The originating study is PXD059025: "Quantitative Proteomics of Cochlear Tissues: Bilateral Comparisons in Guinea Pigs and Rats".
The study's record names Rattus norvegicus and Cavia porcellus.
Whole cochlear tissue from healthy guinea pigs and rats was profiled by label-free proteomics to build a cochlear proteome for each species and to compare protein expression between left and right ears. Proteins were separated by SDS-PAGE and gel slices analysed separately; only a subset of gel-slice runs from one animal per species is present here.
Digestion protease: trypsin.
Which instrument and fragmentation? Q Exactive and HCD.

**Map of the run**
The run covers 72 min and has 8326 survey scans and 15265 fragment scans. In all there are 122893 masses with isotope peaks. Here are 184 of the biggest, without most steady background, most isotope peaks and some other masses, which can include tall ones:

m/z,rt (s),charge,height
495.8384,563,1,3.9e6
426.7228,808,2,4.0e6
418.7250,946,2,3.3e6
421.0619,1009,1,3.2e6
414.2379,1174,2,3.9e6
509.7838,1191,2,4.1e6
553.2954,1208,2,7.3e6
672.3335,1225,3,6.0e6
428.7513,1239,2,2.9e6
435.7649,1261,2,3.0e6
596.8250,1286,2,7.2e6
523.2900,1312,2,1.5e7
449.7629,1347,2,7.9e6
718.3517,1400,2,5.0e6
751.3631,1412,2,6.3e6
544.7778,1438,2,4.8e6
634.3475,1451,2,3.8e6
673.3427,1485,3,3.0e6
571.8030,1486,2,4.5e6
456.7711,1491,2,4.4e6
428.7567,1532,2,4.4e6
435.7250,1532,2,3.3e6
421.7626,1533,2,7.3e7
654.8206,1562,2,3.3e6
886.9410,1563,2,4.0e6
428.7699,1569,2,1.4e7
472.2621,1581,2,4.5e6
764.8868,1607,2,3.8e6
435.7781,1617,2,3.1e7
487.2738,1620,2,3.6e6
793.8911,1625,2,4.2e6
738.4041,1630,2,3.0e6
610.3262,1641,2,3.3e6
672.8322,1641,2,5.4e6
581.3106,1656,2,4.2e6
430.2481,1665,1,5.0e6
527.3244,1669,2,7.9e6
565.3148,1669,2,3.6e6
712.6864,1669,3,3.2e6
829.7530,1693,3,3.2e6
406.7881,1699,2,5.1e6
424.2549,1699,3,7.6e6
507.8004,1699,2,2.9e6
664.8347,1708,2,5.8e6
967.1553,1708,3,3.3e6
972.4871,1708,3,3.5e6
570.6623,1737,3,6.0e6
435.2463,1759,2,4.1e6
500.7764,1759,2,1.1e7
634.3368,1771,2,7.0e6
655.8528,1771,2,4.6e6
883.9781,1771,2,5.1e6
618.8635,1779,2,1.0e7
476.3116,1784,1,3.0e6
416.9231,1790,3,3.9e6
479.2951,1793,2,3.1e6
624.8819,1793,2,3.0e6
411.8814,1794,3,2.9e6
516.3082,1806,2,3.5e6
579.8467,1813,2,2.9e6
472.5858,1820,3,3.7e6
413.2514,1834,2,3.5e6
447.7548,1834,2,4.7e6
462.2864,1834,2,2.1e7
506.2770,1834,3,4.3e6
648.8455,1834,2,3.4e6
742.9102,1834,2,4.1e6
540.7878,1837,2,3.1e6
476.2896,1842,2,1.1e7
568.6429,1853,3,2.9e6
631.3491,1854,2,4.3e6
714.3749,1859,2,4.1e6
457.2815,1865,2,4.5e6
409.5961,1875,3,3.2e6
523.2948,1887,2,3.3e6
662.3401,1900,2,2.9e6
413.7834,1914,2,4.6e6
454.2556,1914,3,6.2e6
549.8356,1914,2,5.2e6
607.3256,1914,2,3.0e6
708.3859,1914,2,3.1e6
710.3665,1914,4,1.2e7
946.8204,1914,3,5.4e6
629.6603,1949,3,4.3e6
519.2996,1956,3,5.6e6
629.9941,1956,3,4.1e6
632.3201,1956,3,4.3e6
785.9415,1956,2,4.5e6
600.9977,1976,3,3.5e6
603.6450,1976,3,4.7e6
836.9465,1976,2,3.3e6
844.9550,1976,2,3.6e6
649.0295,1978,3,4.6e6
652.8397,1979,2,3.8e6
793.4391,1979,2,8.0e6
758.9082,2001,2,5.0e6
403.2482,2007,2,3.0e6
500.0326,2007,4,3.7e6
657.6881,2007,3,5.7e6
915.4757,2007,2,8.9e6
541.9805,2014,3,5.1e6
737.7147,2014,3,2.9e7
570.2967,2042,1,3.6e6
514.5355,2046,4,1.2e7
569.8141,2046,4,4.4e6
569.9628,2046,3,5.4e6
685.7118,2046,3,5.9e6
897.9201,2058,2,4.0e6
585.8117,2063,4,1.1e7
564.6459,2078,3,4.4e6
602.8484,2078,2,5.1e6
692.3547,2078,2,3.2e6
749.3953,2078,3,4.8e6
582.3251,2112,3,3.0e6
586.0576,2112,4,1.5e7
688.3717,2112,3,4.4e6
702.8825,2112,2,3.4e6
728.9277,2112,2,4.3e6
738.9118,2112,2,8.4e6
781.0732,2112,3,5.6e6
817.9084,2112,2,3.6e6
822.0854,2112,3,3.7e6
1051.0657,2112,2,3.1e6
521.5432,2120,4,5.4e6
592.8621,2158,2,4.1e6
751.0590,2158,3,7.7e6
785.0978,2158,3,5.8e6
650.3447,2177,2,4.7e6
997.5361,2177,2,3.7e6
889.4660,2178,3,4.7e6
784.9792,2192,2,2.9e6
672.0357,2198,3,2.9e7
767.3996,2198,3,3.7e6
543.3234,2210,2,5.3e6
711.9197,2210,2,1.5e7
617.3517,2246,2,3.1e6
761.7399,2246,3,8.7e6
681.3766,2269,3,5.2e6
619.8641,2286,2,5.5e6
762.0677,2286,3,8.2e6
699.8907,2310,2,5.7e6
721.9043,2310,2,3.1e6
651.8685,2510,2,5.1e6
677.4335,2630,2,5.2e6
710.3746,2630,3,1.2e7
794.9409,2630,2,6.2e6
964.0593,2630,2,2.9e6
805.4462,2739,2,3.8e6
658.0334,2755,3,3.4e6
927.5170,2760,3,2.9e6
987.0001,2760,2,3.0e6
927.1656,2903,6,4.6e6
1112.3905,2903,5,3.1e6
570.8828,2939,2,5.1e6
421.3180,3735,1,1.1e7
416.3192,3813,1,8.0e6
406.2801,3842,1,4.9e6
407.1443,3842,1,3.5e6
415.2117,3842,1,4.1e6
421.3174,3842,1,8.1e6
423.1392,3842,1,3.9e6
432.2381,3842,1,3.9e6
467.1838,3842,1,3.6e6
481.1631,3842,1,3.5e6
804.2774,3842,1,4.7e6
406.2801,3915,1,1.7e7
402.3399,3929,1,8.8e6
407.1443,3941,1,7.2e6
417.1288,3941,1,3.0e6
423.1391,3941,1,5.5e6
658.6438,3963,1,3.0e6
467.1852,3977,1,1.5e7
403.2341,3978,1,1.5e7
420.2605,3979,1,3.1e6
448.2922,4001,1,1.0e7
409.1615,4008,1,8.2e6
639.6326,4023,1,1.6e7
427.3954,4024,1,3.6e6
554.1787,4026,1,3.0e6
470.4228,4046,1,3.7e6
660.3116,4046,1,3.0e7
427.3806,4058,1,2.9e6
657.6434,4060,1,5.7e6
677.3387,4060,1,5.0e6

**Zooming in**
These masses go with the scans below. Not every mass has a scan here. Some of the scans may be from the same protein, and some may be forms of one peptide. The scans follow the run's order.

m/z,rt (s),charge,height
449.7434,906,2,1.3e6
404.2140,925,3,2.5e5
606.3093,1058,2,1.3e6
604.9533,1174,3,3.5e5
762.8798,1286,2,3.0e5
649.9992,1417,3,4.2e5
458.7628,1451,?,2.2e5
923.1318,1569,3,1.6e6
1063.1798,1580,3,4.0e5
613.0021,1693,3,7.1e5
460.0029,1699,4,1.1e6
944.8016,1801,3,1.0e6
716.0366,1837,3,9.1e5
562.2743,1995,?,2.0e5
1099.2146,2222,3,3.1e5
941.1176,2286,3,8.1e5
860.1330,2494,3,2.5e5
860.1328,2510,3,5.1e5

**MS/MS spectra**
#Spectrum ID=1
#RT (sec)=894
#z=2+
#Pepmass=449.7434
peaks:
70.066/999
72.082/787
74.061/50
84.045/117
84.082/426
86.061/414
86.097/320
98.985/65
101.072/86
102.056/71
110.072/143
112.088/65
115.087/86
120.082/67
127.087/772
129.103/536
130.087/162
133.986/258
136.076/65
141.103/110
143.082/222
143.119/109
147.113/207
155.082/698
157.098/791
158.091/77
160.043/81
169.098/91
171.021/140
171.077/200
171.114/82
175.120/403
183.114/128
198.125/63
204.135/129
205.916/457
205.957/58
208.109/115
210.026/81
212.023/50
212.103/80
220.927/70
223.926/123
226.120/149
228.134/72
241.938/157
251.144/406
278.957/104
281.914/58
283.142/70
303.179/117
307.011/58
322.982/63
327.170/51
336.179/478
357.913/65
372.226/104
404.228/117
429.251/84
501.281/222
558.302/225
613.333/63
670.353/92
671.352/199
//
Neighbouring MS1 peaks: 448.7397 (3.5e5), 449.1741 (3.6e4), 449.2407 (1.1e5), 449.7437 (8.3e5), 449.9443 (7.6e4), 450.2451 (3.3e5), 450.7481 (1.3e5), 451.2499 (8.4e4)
Annotated peaks: 175.120 (y1 +R); 303.179 (y3 +GA); 404.228 (y4 +T); 501.281 (y5 +P); 251.144 (y5^2); 558.302 (y6 +G); 671.352 (y7 +P(+15.99)); 336.179 (y7^2); 157.098 (b2 +VG); 228.134 (b3 +A); 158.091 (y1-NH3); 327.170 (y7-H2O^2); 129.103 (a2); 127.087 (GP-CO internal); 143.082 (P(+15.99)G-CO internal); 155.082 (GP internal); 171.077 (P(+15.99)G internal); 70.066 (imm P); 72.082 (imm V); 74.061 (imm T); 112.088 (imm R-NH3)
Putative peptide: VGAP(+15.99)GPTGAR
Chance of being right: 0.90
Competing matches: none in contention

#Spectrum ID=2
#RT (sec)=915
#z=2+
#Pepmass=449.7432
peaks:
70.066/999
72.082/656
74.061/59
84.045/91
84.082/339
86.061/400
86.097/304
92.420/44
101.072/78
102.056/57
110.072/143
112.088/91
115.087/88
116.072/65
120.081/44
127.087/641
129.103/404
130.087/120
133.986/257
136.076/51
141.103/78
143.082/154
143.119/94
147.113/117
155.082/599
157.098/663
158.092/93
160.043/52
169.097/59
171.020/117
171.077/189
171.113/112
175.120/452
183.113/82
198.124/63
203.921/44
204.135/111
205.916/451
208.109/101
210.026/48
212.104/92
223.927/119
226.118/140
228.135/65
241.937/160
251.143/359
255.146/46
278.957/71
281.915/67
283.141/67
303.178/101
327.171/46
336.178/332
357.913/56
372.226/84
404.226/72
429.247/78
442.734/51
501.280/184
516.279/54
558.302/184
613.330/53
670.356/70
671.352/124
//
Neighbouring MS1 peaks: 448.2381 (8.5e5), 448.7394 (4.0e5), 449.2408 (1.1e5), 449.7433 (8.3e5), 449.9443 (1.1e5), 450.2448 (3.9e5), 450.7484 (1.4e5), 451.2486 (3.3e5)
The same precursor as scan 1 and at about the same time. Shared peaks include that scan's y1, y3, y4, y5, y5^2, y6, y7 and y7^2.
Annotated peaks: 175.120 (y1 +R); 303.178 (y3 +GA); 404.226 (y4 +T); 501.280 (y5 +P); 251.143 (y5^2); 558.302 (y6 +G); 671.352 (y7 +P(+15.99)); 336.178 (y7^2); 157.098 (b2 +VG); 228.135 (b3 +A); 158.092 (y1-NH3); 327.171 (y7-H2O^2); 129.103 (a2); 127.087 (GP-CO internal); 143.082 (P(+15.99)G-CO internal); 155.082 (GP internal); 171.077 (P(+15.99)G internal); 70.066 (imm P); 72.082 (imm V); 74.061 (imm T); 112.088 (imm R-NH3)
Putative peptide: VGAP(+15.99)GPTGAR
Chance of being right: 0.90
Competing matches: none in contention

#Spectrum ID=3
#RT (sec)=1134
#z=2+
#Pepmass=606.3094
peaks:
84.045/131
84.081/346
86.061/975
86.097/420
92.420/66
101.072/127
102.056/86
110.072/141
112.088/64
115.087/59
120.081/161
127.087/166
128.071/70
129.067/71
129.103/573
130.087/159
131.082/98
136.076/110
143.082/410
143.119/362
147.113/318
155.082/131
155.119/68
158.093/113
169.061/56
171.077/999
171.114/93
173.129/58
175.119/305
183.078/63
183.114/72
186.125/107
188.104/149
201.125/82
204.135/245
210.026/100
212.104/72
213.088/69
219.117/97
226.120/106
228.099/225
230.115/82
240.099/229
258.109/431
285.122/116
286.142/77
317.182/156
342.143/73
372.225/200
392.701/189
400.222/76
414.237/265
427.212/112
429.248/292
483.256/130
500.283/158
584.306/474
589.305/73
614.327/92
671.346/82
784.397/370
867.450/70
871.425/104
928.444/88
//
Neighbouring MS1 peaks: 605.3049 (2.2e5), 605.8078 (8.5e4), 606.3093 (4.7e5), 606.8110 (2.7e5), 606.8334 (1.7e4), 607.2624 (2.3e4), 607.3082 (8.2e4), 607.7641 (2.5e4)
Annotated peaks: 147.113 (y1 +K); 204.135 (y2 +G); 372.225 (y4 +PA); 429.248 (y5 +G); 500.283 (y6 +A); 614.327 (y7 +N); 671.346 (y8 +G); 784.397 (y9 +P(+15.99)); 392.701 (y9^2); 871.425 (y10 +S); 928.444 (y11 +G); 171.114 (b2 +GL); 129.103 (y1-H2O); 130.087 (y1-NH3); 186.125 (y2-H2O); 483.256 (y6-NH3); 427.212 (y10-H2O^2); 143.119 (a2); 226.120 (AGP internal); 240.099 (P(+15.99)GS-H2O internal); 258.109 (P(+15.99)GS internal); 285.122 (P(+15.99)GN internal); 84.081 (imm K-NH3); 86.097 (imm L/I)
Putative peptide: GLP(+15.99)GSP(+15.99)GNAGPAGK
Chance of being right: 0.90
Competing matches: none in contention

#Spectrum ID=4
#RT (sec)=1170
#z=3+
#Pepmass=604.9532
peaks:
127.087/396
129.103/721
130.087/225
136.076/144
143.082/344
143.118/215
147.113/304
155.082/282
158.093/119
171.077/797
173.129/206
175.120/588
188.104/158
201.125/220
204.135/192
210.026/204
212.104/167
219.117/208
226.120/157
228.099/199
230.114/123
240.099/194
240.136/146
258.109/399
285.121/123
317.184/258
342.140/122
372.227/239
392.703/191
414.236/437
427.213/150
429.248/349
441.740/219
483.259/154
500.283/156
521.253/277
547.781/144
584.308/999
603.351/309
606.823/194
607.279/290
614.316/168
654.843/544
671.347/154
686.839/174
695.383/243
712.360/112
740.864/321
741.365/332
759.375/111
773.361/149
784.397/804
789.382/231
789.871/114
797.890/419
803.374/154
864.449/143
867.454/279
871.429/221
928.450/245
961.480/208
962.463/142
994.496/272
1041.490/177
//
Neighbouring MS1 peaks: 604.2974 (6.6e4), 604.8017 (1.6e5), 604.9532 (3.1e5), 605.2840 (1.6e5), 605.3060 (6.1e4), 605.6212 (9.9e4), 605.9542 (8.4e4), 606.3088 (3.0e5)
Annotated peaks: none
Putative peptide: unknown

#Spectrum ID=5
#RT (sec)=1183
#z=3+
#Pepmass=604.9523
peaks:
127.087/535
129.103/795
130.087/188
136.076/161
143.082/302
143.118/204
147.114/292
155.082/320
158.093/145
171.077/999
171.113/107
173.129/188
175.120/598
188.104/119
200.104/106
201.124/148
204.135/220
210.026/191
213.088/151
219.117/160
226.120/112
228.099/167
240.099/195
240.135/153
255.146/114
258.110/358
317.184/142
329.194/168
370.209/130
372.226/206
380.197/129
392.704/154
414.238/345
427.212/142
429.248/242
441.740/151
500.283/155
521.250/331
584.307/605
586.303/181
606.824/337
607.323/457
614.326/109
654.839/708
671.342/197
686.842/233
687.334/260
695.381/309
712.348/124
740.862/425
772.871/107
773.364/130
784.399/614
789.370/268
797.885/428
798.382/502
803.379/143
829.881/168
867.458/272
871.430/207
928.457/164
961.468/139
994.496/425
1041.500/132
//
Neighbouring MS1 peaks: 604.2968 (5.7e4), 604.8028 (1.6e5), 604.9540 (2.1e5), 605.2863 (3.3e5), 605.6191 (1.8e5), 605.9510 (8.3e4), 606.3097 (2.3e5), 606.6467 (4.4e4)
Annotated peaks: 175.120 (y1 +R); 329.194 (y3 +GP); 380.197 (y7^2); 686.842 (y13^2); 772.871 (y15^2 +GD); 829.881 (y16^2 +N); 155.082 (b2 +GP); 158.093 (y1-NH3); 255.146 (y2-NH3); 994.496 (y10-CH4SO); 521.250 (y10-NH3^2); 654.839 (y13-CH4SO^2); 740.862 (y15-CH4SO^2); 797.885 (y16-CH4SO^2); 127.087 (a2); 798.382 (y16-CH4SO^2+i)
Putative peptide: GPNGDTGRP(+15.99)GEP(+15.99)GLM(+15.99)GPR
Chance of being right: 0.35
Competing matches: anything else, 0.65

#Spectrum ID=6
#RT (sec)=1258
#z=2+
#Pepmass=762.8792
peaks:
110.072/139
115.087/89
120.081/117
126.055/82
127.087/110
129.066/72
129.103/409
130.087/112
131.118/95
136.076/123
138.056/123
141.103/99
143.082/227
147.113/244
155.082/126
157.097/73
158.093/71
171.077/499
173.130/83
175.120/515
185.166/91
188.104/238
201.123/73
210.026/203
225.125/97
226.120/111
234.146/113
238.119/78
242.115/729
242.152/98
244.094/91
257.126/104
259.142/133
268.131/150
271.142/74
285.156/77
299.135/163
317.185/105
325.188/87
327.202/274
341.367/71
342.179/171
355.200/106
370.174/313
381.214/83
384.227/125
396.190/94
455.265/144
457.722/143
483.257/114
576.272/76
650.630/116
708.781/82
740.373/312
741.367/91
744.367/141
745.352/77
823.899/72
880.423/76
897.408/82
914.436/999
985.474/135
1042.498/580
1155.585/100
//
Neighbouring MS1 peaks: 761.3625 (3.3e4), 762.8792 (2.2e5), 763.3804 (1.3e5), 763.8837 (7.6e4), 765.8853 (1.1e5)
Annotated peaks: 175.120 (y1 +R); 576.272 (y6); 744.367 (y8 +PA); 914.436 (y10 +P(+15.99)G); 457.722 (y10^2); 985.474 (y11 +A); 1042.498 (y12 +G); 1155.585 (y13 +I); 129.066 (b2 +GA); 242.115 (b3 +P(+15.99)); 299.135 (b4 +G); 370.174 (b5 +A); 483.257 (b6 +I); 158.093 (y1-NH3); 897.408 (y10-NH3); 271.142 (a4); 342.179 (a5); 455.265 (a6); 226.120 (GPA internal); 242.152 (GAI internal); 268.131 (P(+15.99)GP internal); 355.200 (P(+15.99)GAI internal); 396.190 (P(+15.99)GPAG internal)
Putative peptide: GAP(+15.99)GAIGAP(+15.99)GPAGATGDR
Chance of being right: 0.70
Competing matches: anything else, 0.30

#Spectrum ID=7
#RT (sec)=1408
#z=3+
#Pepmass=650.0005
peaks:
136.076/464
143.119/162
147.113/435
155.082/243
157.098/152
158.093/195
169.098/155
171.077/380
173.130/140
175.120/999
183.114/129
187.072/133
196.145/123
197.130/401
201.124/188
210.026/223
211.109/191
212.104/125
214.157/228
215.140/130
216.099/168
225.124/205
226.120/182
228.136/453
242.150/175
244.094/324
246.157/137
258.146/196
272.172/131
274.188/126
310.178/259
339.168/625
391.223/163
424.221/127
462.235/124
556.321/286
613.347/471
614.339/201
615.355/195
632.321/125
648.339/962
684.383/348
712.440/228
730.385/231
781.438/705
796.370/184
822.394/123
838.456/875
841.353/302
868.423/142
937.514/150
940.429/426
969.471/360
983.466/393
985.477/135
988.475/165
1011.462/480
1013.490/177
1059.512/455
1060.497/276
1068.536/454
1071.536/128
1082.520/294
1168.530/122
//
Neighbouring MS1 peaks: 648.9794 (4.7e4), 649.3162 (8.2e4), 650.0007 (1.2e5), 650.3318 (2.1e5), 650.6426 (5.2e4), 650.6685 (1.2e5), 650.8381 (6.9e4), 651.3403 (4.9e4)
Annotated peaks: 175.120 (y1 +R); 556.321 (y5); 613.347 (y6 +G); 684.383 (y7 +A); 781.438 (y8 +P); 391.223 (y8^2); 838.456 (y9 +G); 937.514 (y10 +V); 187.072 (b2 +GE); 796.370 (b8); 940.429 (b10 +SG); 1011.462 (b11 +A); 158.093 (y1-NH3); 632.321 (y14-H2O^2); 983.466 (a11); 216.099 (SGA internal); 226.120 (GPA internal); 228.136 (GAV internal)
Putative peptide: GERGPP(+15.99)GESGAVGPAGPIGNR
Chance of being right: 0.70
Competing matches: anything else, 0.30

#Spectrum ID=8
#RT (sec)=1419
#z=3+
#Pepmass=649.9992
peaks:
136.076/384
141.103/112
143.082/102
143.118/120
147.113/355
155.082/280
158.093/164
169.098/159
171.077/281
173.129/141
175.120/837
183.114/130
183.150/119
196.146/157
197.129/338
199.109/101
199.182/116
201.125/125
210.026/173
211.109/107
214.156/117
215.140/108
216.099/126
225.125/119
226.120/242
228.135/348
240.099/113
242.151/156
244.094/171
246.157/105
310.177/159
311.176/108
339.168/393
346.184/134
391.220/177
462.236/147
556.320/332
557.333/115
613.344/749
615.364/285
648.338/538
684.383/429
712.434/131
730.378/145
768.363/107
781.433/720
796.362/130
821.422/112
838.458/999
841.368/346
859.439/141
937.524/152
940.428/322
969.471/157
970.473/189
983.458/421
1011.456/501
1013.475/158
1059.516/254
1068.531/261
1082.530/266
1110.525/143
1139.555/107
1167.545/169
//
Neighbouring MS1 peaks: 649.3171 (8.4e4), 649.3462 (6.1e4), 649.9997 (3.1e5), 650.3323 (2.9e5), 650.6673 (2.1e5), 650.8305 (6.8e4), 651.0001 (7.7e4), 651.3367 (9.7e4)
Annotated peaks: 175.120 (y1 +R); 346.184 (y3 +GN); 556.320 (y5 +PI); 613.344 (y6 +G); 684.383 (y7 +A); 781.433 (y8 +P); 391.220 (y8^2); 838.458 (y9 +G); 937.524 (y10 +V); 796.362 (b8); 1011.456 (b11 +SGA); 1110.525 (b12 +V); 1167.545 (b13 +G); 158.093 (y1-NH3); 821.422 (y9-NH3); 768.363 (a8); 983.458 (a11); 1082.530 (a12); 1139.555 (a13); 216.099 (SGA internal); 226.120 (GPA internal); 228.135 (GAV internal)
Putative peptide: GERGPP(+15.99)GESGAVGPAGPIGNR
Chance of being right: 0.70
Competing matches: anything else, 0.30

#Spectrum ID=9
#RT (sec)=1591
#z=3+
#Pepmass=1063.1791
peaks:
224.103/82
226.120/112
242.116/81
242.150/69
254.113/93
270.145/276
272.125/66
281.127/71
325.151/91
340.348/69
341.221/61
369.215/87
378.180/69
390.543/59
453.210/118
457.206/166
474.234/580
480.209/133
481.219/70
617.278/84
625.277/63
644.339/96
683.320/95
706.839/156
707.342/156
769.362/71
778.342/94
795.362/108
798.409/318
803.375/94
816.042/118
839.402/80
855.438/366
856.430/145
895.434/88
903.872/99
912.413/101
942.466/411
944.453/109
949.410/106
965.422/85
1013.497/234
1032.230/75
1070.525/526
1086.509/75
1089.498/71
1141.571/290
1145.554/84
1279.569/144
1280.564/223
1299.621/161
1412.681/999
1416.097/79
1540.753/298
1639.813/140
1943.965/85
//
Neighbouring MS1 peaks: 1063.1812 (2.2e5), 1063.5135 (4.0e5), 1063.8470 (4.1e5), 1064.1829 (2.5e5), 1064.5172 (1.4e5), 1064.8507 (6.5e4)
Annotated peaks: none
Putative peptide: not identified

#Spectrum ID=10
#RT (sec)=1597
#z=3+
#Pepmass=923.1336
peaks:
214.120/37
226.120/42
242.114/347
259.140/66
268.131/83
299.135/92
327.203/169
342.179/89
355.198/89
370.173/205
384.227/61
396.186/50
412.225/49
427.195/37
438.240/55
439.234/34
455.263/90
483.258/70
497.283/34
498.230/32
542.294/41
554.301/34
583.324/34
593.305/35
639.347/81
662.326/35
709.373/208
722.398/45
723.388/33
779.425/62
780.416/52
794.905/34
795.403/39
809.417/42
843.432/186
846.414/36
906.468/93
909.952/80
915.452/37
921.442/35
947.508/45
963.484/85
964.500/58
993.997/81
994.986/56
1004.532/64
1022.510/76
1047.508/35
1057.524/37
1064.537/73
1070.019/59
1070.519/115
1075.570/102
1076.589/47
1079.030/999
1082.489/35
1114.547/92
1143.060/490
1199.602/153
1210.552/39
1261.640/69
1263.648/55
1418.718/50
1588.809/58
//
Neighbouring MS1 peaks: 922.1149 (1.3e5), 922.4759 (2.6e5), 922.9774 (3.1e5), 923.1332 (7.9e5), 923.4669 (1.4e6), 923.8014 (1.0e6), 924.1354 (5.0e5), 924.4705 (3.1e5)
Annotated peaks: 497.283 (y5); 554.301 (y6 +G); 722.398 (y8 +PA); 779.425 (y9 +G); 947.508 (y11 +PA); 1004.532 (y12 +G); 1075.570 (y13 +A); 1261.640 (y15 +GE); 709.373 (y16^2 +R); 795.403 (y18^2 +GD); 909.952 (y21^2 +GAT); 993.997 (y23^2 +PA); 1022.510 (y24^2 +G); 1079.030 (y25^2 +P(+15.99)); 1114.547 (y26^2 +A); 1143.060 (y27^2 +G); 1199.602 (y28^2 +I); 1263.648 (y30^2 +GA); 242.114 (b3 +GAP(+15.99)); 299.135 (b4 +G); 370.173 (b5 +A); 483.258 (b6 +I); 994.986 (b24^2); 1070.019 (y25-H2O^2); 1070.519 (y25-NH3^2); 593.305 (b8-H2O); 214.120 (a3); 342.179 (a5); 455.263 (a6); 226.120 (GPA internal); 268.131 (P(+15.99)GP internal); 355.198 (P(+15.99)GAI internal)
Putative peptide: GAP(+15.99)GAIGAP(+15.99)GPAGATGDRGEAGPAGPAGPAGPR
Chance of being right: 0.70
Competing matches: anything else, 0.30

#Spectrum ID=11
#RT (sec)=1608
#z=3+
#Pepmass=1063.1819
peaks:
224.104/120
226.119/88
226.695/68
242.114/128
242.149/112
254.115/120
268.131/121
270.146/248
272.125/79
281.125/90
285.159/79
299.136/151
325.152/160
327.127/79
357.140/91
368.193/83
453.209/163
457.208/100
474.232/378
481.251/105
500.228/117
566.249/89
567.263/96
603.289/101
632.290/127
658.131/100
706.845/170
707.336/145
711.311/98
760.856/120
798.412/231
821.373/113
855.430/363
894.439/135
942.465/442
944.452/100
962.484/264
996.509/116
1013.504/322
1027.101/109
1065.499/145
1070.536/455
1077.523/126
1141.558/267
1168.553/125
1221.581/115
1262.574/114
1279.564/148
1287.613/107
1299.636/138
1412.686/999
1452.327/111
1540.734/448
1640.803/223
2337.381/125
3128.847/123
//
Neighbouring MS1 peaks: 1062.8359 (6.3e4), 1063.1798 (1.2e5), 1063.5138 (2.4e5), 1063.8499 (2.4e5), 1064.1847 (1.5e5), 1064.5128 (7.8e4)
Annotated peaks: 474.232 (y4); 798.412 (y8); 855.430 (y9 +G); 942.465 (y10 +S); 1013.504 (y11 +A); 1070.536 (y12 +G); 1141.558 (y13 +A); 1299.636 (y15 +GT); 1412.686 (y16 +P(+15.99)); 706.845 (y16^2); 1540.734 (y18 +GA); 242.114 (b3 +GPS); 299.136 (b4 +G); 566.249 (b7 +PP(+15.99)G); 1279.564 (b14); 457.208 (y4-NH3); 285.159 (y5-H2O^2); 224.104 (b3-H2O); 281.125 (b4-H2O); 254.115 (P(+15.99)GT-H2O internal); 268.131 (GPP(+15.99) internal); 270.146 (P(+15.99)GV internal); 272.125 (P(+15.99)GT internal); 325.152 (GPP(+15.99)G internal); 357.140 (GEP(+15.99)G internal)
Putative peptide: GPSGPP(+15.99)GP(+15.99)DGNKGEP(+15.99)GVVGAP(+15.99)GTAGASGPGGLP(+15.99)GER
Chance of being right: 0.30
Competing matches: GPSGP(+15.99)P(+15.99)GPDGNKGEP(+15.99)GVVGAP(+15.99)GTAGASGPGGLP(+15.99)GER, 0.10; anything else, 0.60
These differ only in where the modification sits.

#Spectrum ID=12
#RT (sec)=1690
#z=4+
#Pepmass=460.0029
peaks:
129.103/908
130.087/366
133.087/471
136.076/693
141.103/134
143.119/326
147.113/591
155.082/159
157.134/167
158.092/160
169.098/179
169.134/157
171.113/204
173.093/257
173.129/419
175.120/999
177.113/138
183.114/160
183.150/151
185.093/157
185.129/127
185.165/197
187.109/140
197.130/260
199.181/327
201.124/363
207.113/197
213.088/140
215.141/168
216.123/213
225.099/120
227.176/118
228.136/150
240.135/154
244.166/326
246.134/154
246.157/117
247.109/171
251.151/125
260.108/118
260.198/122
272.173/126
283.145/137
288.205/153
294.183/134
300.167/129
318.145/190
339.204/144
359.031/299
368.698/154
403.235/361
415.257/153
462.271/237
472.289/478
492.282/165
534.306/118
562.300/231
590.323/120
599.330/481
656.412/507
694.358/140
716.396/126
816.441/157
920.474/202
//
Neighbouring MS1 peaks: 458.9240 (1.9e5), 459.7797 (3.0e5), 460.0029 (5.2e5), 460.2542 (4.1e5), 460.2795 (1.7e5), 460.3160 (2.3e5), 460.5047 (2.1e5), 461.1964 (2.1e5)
Annotated peaks: 175.120 (y1 +R); 288.205 (y2 +I); 462.271 (y4 +SS); 599.330 (y5 +H); 300.167 (y5^2); 368.698 (y6^2 +H); 246.134 (y6^3); 920.474 (y8 +PS); 158.092 (y1-NH3); 247.109 (b2-H2O); 318.145 (b3-H2O); 339.204 (QIP internal); 136.076 (imm Y)
Putative peptide: YTAILNQIPSHHSSIR
Chance of being right: 0.90
Competing matches: none in contention

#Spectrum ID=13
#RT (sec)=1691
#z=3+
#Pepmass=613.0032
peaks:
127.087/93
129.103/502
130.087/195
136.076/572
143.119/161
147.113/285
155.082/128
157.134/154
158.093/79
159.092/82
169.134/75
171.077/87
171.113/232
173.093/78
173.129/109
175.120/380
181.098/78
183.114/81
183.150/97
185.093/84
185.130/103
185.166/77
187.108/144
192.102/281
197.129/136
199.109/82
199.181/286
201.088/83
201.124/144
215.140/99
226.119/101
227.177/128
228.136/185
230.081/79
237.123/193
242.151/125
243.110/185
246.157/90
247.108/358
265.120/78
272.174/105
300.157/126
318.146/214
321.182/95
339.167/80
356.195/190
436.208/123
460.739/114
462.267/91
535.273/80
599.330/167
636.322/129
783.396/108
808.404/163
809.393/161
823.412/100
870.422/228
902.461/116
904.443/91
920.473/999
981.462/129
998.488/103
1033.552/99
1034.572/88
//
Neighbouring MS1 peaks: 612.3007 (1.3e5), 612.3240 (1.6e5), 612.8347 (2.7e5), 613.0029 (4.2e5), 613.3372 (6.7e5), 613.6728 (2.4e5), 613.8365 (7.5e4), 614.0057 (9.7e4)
The same neutral mass as scan 12, in a different charge state and at about the same time. Recurring here: that scan's y1, y4, y5 and y8.
Annotated peaks: 175.120 (y1 +R); 462.267 (y4 +SSI); 599.330 (y5 +H); 823.412 (y7 +SH); 920.473 (y8 +P); 460.739 (y8^2); 1033.552 (y9 +I); 265.120 (b2 +YT); 158.093 (y1-NH3); 902.461 (y8-H2O); 247.108 (b2-H2O); 318.146 (b3-H2O); 237.123 (a2); 356.195 (LNQ internal); 136.076 (imm Y)
Putative peptide: YTAILNQIPSHHSSIR
Chance of being right: 0.90
Competing matches: none in contention

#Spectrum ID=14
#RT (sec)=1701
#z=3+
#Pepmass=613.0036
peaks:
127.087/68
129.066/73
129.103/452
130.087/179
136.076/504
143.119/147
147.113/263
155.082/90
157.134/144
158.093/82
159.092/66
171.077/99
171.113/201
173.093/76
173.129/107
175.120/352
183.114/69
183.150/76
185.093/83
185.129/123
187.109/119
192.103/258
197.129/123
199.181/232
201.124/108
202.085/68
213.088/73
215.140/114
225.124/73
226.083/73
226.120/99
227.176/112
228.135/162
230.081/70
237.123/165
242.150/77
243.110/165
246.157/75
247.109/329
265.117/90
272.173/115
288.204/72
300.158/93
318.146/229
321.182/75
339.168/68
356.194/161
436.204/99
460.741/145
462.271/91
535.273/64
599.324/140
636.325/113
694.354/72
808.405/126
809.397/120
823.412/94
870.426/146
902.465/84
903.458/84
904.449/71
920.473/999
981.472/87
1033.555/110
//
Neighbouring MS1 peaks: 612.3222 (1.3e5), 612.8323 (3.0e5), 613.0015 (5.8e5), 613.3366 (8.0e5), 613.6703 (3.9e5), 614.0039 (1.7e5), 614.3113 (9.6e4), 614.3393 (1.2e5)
Same precursor as scan 13 and at about the same time. The peaks in common include that scan's b2, y1, y4, y5, y7, y8, y8^2 and y9.
Annotated peaks: 175.120 (y1 +R); 288.204 (y2 +I); 462.271 (y4 +SS); 599.324 (y5 +H); 823.412 (y7 +SH); 920.473 (y8 +P); 460.741 (y8^2); 1033.555 (y9 +I); 265.117 (b2 +YT); 158.093 (y1-NH3); 902.465 (y8-H2O); 903.458 (y8-NH3); 247.109 (b2-H2O); 318.146 (b3-H2O); 237.123 (a2); 356.194 (LNQ internal); 136.076 (imm Y)
Putative peptide: YTAILNQIPSHHSSIR
Chance of being right: 0.99
Competing matches: none in contention

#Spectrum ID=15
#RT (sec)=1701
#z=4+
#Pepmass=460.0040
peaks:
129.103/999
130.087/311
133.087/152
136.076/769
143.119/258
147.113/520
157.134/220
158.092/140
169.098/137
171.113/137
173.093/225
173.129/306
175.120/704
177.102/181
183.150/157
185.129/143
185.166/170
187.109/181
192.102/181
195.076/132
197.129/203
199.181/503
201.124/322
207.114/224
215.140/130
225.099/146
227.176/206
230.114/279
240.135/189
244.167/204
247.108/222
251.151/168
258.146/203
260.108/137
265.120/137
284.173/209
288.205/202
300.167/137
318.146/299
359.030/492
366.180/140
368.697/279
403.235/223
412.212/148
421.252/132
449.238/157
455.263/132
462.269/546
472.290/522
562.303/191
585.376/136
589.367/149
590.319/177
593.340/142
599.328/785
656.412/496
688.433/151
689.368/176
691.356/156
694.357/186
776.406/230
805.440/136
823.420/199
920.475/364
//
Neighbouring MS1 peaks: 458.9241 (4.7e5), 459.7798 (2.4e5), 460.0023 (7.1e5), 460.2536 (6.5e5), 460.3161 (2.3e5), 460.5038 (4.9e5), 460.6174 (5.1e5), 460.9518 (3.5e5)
Same neutral mass as scan 13, at another charge and at about the same time. The peaks in common include scan 13's b2, y1, y4, y5, y7 and y8.
Annotated peaks: 175.120 (y1 +R); 288.205 (y2 +I); 462.269 (y4 +SS); 599.328 (y5 +H); 300.167 (y5^2); 368.697 (y6^2 +H); 823.420 (y7 +S); 412.212 (y7^2); 920.475 (y8 +P); 265.120 (b2 +YT); 449.238 (b4 +AI); 158.092 (y1-NH3); 247.108 (b2-H2O); 318.146 (b3-H2O); 136.076 (imm Y)
Putative peptide: YTAILNQIPSHHSSIR
Chance of being right: 0.99
Competing matches: none in contention

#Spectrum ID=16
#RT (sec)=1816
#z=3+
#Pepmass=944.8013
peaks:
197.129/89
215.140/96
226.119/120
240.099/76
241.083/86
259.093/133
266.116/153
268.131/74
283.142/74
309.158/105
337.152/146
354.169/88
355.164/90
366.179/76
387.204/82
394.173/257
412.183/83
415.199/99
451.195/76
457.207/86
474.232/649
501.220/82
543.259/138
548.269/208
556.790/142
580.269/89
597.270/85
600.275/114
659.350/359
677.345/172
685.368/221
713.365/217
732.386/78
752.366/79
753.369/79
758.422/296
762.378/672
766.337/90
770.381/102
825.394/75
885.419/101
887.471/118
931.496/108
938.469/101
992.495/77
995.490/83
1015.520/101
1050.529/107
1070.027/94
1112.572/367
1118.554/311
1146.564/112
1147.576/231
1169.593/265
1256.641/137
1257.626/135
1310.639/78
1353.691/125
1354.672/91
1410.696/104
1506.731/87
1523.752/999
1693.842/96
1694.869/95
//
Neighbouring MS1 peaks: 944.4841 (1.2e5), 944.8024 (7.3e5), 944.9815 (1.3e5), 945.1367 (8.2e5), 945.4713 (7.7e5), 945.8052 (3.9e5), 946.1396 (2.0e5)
Annotated peaks: 474.232 (y4); 659.350 (y6 +GK); 758.422 (y7 +V); 887.471 (y8 +E); 1015.520 (y10 +AG); 1112.572 (y11 +P); 556.790 (y11^2); 1169.593 (y12 +G); 1256.641 (y13 +S); 1353.691 (y14 +P); 677.345 (y14^2); 1410.696 (y15 +G); 1523.752 (y16 +P(+15.99)); 762.378 (y16^2); 1693.842 (y18 +GL); 1070.027 (y22^2); 1118.554 (y23^2 +P); 597.270 (b7); 457.207 (y4-NH3); 548.269 (y11-NH3^2); 1506.731 (y16-NH3); 753.369 (y16-H2O^2); 451.195 (b5-H2O); 226.119 (GPA internal); 268.131 (GPP(+15.99) internal); 283.142 (QGP internal); 355.164 (P(+15.99)GPS internal); 412.183 (EQGP internal); 415.199 (PP(+15.99)GF internal); 543.259 (PP(+15.99)GFQ internal)
Putative peptide: GEQGPAGPP(+15.99)GFQGLP(+15.99)GPSGPAGEVGKP(+15.99)GER
Chance of being right: 0.35
Competing matches: anything else, 0.65

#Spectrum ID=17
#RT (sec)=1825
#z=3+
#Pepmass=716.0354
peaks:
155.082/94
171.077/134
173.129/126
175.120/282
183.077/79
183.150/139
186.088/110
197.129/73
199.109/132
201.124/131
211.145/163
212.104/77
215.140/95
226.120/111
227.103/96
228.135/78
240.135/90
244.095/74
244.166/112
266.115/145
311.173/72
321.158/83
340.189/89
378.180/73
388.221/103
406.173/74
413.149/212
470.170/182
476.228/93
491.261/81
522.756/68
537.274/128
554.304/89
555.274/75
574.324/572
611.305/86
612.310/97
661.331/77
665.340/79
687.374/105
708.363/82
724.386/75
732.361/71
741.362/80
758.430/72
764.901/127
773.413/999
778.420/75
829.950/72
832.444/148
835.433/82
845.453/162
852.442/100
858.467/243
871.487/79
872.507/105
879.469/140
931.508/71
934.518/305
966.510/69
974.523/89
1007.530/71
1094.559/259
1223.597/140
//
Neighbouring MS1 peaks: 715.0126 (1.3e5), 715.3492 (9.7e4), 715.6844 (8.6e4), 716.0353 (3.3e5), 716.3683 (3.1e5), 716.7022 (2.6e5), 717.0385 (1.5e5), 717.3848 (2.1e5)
Annotated peaks: 175.120 (y1 +R); 554.304 (y6); 934.518 (y10); 574.324 (y12^2 +GR); 773.413 (y16^2); 829.950 (y17^2 +L); 858.467 (y18^2 +G); 537.274 (y6-NH3); 764.901 (y16-NH3^2); 266.115 (b3-H2O); 413.149 (b4-H2O); 470.170 (b5-H2O); 155.082 (GP internal); 171.077 (P(+15.99)G internal); 183.150 (PI-CO internal); 211.145 (PI internal); 226.120 (GPA internal); 612.310 (P(+15.99)GIDGR internal)
Putative peptide: EGPM(+15.99)GLP(+15.99)GIDGRP(+15.99)GPIGPAGPR
Chance of being right: 0.30
Competing matches: anything else, 0.70

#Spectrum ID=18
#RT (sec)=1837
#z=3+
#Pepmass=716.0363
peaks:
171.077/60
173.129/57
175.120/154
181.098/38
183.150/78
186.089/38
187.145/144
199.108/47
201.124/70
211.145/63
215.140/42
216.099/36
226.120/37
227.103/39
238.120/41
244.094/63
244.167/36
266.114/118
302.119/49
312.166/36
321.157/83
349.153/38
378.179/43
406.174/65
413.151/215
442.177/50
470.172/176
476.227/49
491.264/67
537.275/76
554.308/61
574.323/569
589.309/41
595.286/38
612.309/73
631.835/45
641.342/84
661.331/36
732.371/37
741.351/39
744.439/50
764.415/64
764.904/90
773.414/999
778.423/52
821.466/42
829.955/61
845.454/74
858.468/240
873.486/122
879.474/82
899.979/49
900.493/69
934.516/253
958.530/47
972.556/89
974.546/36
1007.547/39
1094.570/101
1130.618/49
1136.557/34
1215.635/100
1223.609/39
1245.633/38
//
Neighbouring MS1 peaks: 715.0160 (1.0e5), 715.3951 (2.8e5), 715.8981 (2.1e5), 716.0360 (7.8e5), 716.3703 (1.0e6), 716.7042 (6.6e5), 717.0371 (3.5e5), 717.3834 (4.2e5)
Annotated peaks: 175.120 (y1 +R); 554.308 (y6); 821.466 (y9 +GPI); 934.516 (y10 +P(+15.99)); 574.323 (y12^2 +GR); 631.835 (y13^2 +D); 773.414 (y16^2 +P(+15.99)GI); 829.955 (y17^2 +L); 858.468 (y18^2 +G); 312.166 (y3-NH3); 537.275 (y6-NH3); 1130.618 (y12-NH3); 1245.633 (y13-NH3); 764.415 (y16-H2O^2); 764.904 (y16-NH3^2); 266.114 (b3-H2O); 413.151 (b4-H2O); 470.172 (b5-H2O); 171.077 (P(+15.99)G internal); 183.150 (PI-CO internal); 211.145 (PI internal); 226.120 (GPA internal); 302.119 (GPM(+15.99) internal); 612.309 (P(+15.99)GIDGR internal)
Putative peptide: EGPM(+15.99)GLP(+15.99)GIDGRP(+15.99)GPIGPAGPR
Chance of being right: 0.35
Competing matches: anything else, 0.65

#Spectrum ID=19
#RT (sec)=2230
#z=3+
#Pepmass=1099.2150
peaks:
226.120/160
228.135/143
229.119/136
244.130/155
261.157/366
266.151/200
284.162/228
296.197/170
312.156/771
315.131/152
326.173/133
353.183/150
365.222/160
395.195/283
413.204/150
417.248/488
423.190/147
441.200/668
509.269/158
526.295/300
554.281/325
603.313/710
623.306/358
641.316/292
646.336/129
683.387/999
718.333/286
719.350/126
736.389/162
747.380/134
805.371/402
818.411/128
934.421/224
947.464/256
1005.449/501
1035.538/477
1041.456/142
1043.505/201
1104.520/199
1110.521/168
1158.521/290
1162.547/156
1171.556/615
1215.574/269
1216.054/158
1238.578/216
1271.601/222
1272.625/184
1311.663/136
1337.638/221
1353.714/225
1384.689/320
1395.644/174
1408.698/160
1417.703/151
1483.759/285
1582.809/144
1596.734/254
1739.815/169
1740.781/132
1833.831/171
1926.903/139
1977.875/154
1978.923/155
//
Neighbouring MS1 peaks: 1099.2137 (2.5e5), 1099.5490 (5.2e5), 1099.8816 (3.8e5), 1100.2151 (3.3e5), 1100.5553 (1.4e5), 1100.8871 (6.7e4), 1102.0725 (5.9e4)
Annotated peaks: none
Putative peptide: unknown

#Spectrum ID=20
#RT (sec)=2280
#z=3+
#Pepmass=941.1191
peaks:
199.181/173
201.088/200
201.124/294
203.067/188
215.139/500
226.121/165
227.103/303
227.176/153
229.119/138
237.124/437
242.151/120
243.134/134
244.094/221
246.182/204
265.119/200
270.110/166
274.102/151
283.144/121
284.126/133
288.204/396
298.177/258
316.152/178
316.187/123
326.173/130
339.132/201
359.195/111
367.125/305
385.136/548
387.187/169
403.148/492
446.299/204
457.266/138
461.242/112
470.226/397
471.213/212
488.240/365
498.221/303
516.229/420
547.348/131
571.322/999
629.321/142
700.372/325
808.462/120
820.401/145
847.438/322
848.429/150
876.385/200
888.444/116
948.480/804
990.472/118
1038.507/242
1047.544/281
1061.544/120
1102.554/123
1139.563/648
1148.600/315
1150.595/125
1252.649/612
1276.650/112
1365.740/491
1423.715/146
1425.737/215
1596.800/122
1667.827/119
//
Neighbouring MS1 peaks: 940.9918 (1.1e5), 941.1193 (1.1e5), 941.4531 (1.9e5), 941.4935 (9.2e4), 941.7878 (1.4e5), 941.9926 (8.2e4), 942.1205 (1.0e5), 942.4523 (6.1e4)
Annotated peaks: 288.204 (y2 +IR); 571.322 (y5 +GPE); 700.372 (y6 +E); 847.438 (y7 +F); 948.480 (y8 +T); 1047.544 (y9 +V); 1148.600 (y10 +T); 1276.650 (y11 +Q); 1423.715 (y12 +F); 215.139 (b2 +TL); 316.187 (b3 +T); 298.177 (b3-H2O); 461.242 (b4-H2O); 244.094 (AGD internal); 284.126 (EGP internal)
Putative peptide: TLTYFNYDHAGDFQTVTFEGPEIR
Chance of being right: 0.90
Competing matches: none in contention
Further peaks fit a co-eluting peptide: EASDIILTDDNFTSIVK [z=2] - 201.088 (b2); 246.182 (y2); 403.148 (b4); 446.299 (y4); 516.229 (b5); 547.348 (y5); 808.462 (y7); 1038.507 (y9); 1139.563 (y10); 1252.649 (y11)

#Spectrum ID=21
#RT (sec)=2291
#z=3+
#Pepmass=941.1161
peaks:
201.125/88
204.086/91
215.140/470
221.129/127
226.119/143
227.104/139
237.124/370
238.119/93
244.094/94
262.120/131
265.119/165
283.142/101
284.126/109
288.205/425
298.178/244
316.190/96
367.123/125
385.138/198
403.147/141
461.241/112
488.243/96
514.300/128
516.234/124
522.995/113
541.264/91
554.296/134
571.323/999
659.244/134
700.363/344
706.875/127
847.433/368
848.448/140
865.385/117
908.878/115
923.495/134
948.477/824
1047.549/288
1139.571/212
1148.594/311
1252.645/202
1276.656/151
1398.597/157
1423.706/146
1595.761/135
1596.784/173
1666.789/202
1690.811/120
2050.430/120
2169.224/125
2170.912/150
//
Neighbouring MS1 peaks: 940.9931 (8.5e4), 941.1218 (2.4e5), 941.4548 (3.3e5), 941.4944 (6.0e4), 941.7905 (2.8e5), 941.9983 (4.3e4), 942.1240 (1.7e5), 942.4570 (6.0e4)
The same precursor as scan 20 and at about the same time. The peaks in common include scan 20's y5, y6, y7, y8, y9, y10, y11 and y12.
Annotated peaks: 288.205 (y2 +IR); 514.300 (y4 +PE); 571.323 (y5 +G); 700.363 (y6 +E); 847.433 (y7 +F); 948.477 (y8 +T); 1047.549 (y9 +V); 1148.594 (y10 +T); 1276.656 (y11 +Q); 1423.706 (y12 +F); 1595.761 (y14 +GD); 1666.789 (y15 +A); 215.140 (b2 +TL); 316.190 (b3 +T); 1398.597 (b12); 554.296 (y5-NH3); 298.178 (b3-H2O); 461.241 (b4-H2O); 201.125 (TV internal); 227.104 (PE internal); 237.124 (TY-CO internal); 244.094 (AGD internal); 262.120 (FN internal); 265.119 (TY internal); 284.126 (EGP internal)
Putative peptide: TLTYFNYDHAGDFQTVTFEGPEIR
Chance of being right: 0.99
Competing matches: none in contention

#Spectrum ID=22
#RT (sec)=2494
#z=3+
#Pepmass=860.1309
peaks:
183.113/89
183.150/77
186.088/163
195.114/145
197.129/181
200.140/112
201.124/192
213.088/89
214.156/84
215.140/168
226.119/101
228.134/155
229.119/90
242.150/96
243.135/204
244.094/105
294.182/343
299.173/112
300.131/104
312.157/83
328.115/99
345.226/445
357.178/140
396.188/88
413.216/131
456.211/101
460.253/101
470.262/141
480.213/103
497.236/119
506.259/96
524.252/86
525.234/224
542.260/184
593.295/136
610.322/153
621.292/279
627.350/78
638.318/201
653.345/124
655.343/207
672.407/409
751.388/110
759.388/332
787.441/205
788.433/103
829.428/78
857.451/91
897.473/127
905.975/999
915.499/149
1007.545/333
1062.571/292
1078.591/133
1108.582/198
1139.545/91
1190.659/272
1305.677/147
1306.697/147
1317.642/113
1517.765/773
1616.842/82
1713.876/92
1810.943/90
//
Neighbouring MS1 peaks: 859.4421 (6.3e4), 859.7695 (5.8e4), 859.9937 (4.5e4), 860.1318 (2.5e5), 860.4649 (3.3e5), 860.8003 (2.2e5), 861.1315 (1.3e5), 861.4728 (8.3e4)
Annotated peaks: 345.226 (y3 +AVR); 460.253 (y4 +D); 672.407 (y6 +LV); 787.441 (y7 +D); 915.499 (y8 +Q); 1062.571 (y9 +F); 1190.659 (y10 +K); 1305.677 (y11 +D); 653.345 (y11^2); 1517.765 (y13 +PD); 759.388 (y13^2); 1616.842 (y14 +V); 1713.876 (y15 +P); 857.451 (y15^2); 1810.943 (y16 +P); 905.975 (y16^2); 243.135 (b2 +IE); 357.178 (b3 +N); 542.260 (b5 +AN); 655.343 (b6 +L); 897.473 (y8-H2O); 524.252 (b5-H2O); 525.234 (b5-NH3); 638.318 (b6-NH3); 1108.582 (b20-H2O^2); 215.140 (a2); 627.350 (a6); 186.088 (NA internal); 195.114 (PP internal); 197.129 (PV internal); 200.140 (NL-CO internal); 201.124 (DL-CO internal); 213.088 (PD internal); 228.134 (NL internal); 229.119 (DL internal); 244.094 (EN internal); 294.182 (PPV internal); 299.173 (ANL internal); 300.131 (NAN internal); 312.157 (VPD internal); 328.115 (PDD internal); 413.216 (NANL internal); 456.211 (PDDK internal); 621.292 (PPVPDD internal)
Putative peptide: IENANLIPPVPDDKFQDLVDAVR
Chance of being right: 0.99
Competing matches: none in contention

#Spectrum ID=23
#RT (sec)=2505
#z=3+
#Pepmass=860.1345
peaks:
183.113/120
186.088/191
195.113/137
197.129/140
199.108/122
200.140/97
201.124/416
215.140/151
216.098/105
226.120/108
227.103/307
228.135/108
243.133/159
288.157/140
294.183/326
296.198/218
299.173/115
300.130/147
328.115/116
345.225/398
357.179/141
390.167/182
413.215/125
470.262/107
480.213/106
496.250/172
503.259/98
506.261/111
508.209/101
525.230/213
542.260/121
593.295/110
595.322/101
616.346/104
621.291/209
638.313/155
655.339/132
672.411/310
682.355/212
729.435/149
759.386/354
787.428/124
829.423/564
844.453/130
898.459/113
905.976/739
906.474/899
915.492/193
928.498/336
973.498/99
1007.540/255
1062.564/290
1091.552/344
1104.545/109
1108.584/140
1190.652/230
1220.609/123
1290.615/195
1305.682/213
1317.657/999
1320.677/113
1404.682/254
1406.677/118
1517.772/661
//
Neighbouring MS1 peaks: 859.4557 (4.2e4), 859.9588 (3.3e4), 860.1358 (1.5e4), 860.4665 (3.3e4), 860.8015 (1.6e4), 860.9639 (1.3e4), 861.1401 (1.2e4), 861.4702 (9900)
The same precursor as scan 22 and at about the same time. Recurring here: that scan's y7, y8, y9, y10, y11, y13, y13^2 and y16^2.
Annotated peaks: 345.225 (y3 +AVR); 672.411 (y6 +LVD); 787.428 (y7 +D); 915.492 (y8 +Q); 1062.564 (y9 +F); 1190.652 (y10 +K); 1305.682 (y11 +D); 1517.772 (y13 +PD); 759.386 (y13^2); 905.976 (y16^2 +PPV); 243.133 (b2 +IE); 357.179 (b3 +N); 542.260 (b5 +AN); 655.339 (b6 +L); 898.459 (y8-NH3); 525.230 (b5-NH3); 638.313 (b6-NH3); 1108.584 (b20-H2O^2); 215.140 (a2); 294.183 (PPV internal); 299.173 (ANL internal); 300.130 (NAN internal); 328.115 (PDD internal); 413.215 (NANL internal); 506.261 (PPVPD internal); 621.291 (PPVPDD internal); 906.474 (y16^2+i)
Putative peptide: IENANLIPPVPDDKFQDLVDAVR
Chance of being right: 0.99
Competing matches: none in contention

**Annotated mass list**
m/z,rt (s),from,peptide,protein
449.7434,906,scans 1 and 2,VGAP(+15.99)GPTGAR,COL1A2
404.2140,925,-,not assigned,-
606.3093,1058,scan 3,GLP(+15.99)GSP(+15.99)GNAGPAGK,COL1A2
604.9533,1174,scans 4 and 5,GPNGDTGRP(+15.99)GEP(+15.99)GLM(+15.99)GPR (only a guess),"COL1A2, if the peptide is right"
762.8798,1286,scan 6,GAP(+15.99)GAIGAP(+15.99)GPAGATGDR (uncertain),"COL1A2, if the peptide is right"
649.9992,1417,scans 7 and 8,GERGPP(+15.99)GESGAVGPAGPIGNR (uncertain),"COL1A2, if the peptide is right"
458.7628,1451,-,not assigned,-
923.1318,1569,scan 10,GAP(+15.99)GAIGAP(+15.99)GPAGATGDRGEAGPAGPAGPAGPR (uncertain),"COL1A2, if the peptide is right"
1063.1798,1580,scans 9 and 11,GPSGPP(+15.99)GP(+15.99)DGNKGEP(+15.99)GVVGAP(+15.99)GTAGASGPGGLP(+15.99)GER (only a guess),"COL1A2, if the peptide is right"
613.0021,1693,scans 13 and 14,YTAILNQIPSHHSSIR,COL14A1
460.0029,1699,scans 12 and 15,YTAILNQIPSHHSSIR,COL14A1
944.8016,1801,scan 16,GEQGPAGPP(+15.99)GFQGLP(+15.99)GPSGPAGEVGKP(+15.99)GER (only a guess),"COL1A2, if the peptide is right"
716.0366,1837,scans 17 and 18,EGPM(+15.99)GLP(+15.99)GIDGRP(+15.99)GPIGPAGPR (only a guess),"COL1A2, if the peptide is right"
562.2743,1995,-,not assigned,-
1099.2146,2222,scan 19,not assigned,-
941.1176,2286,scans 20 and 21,TLTYFNYDHAGDFQTVTFEGPEIR,COL14A1
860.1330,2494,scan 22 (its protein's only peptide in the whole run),IENANLIPPVPDDKFQDLVDAVR,THBS1 (rests on one peptide)
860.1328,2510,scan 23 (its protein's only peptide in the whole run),IENANLIPPVPDDKFQDLVDAVR,THBS1 (rests on one peptide)

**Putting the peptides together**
- Scans 1, 2 and 3: 2 peptides of Collagen type I alpha 2 chain (COL1A2, H0VHD0, Cavia porcellus). These scans cover residues 203-212 and 421-434 of its 1287 residues. Scans 5, 6, 7, 8, 10, 11, 16, 17 and 18 may belong here too.
- Scans 12, 13, 14, 15, 20 and 21: 2 peptides of Collagen alpha-1(XIV) chain (COL14A1, A0A286XTG1, Cavia porcellus). These scans cover residues 1328-1351 and 1636-1651 of its 1800 residues.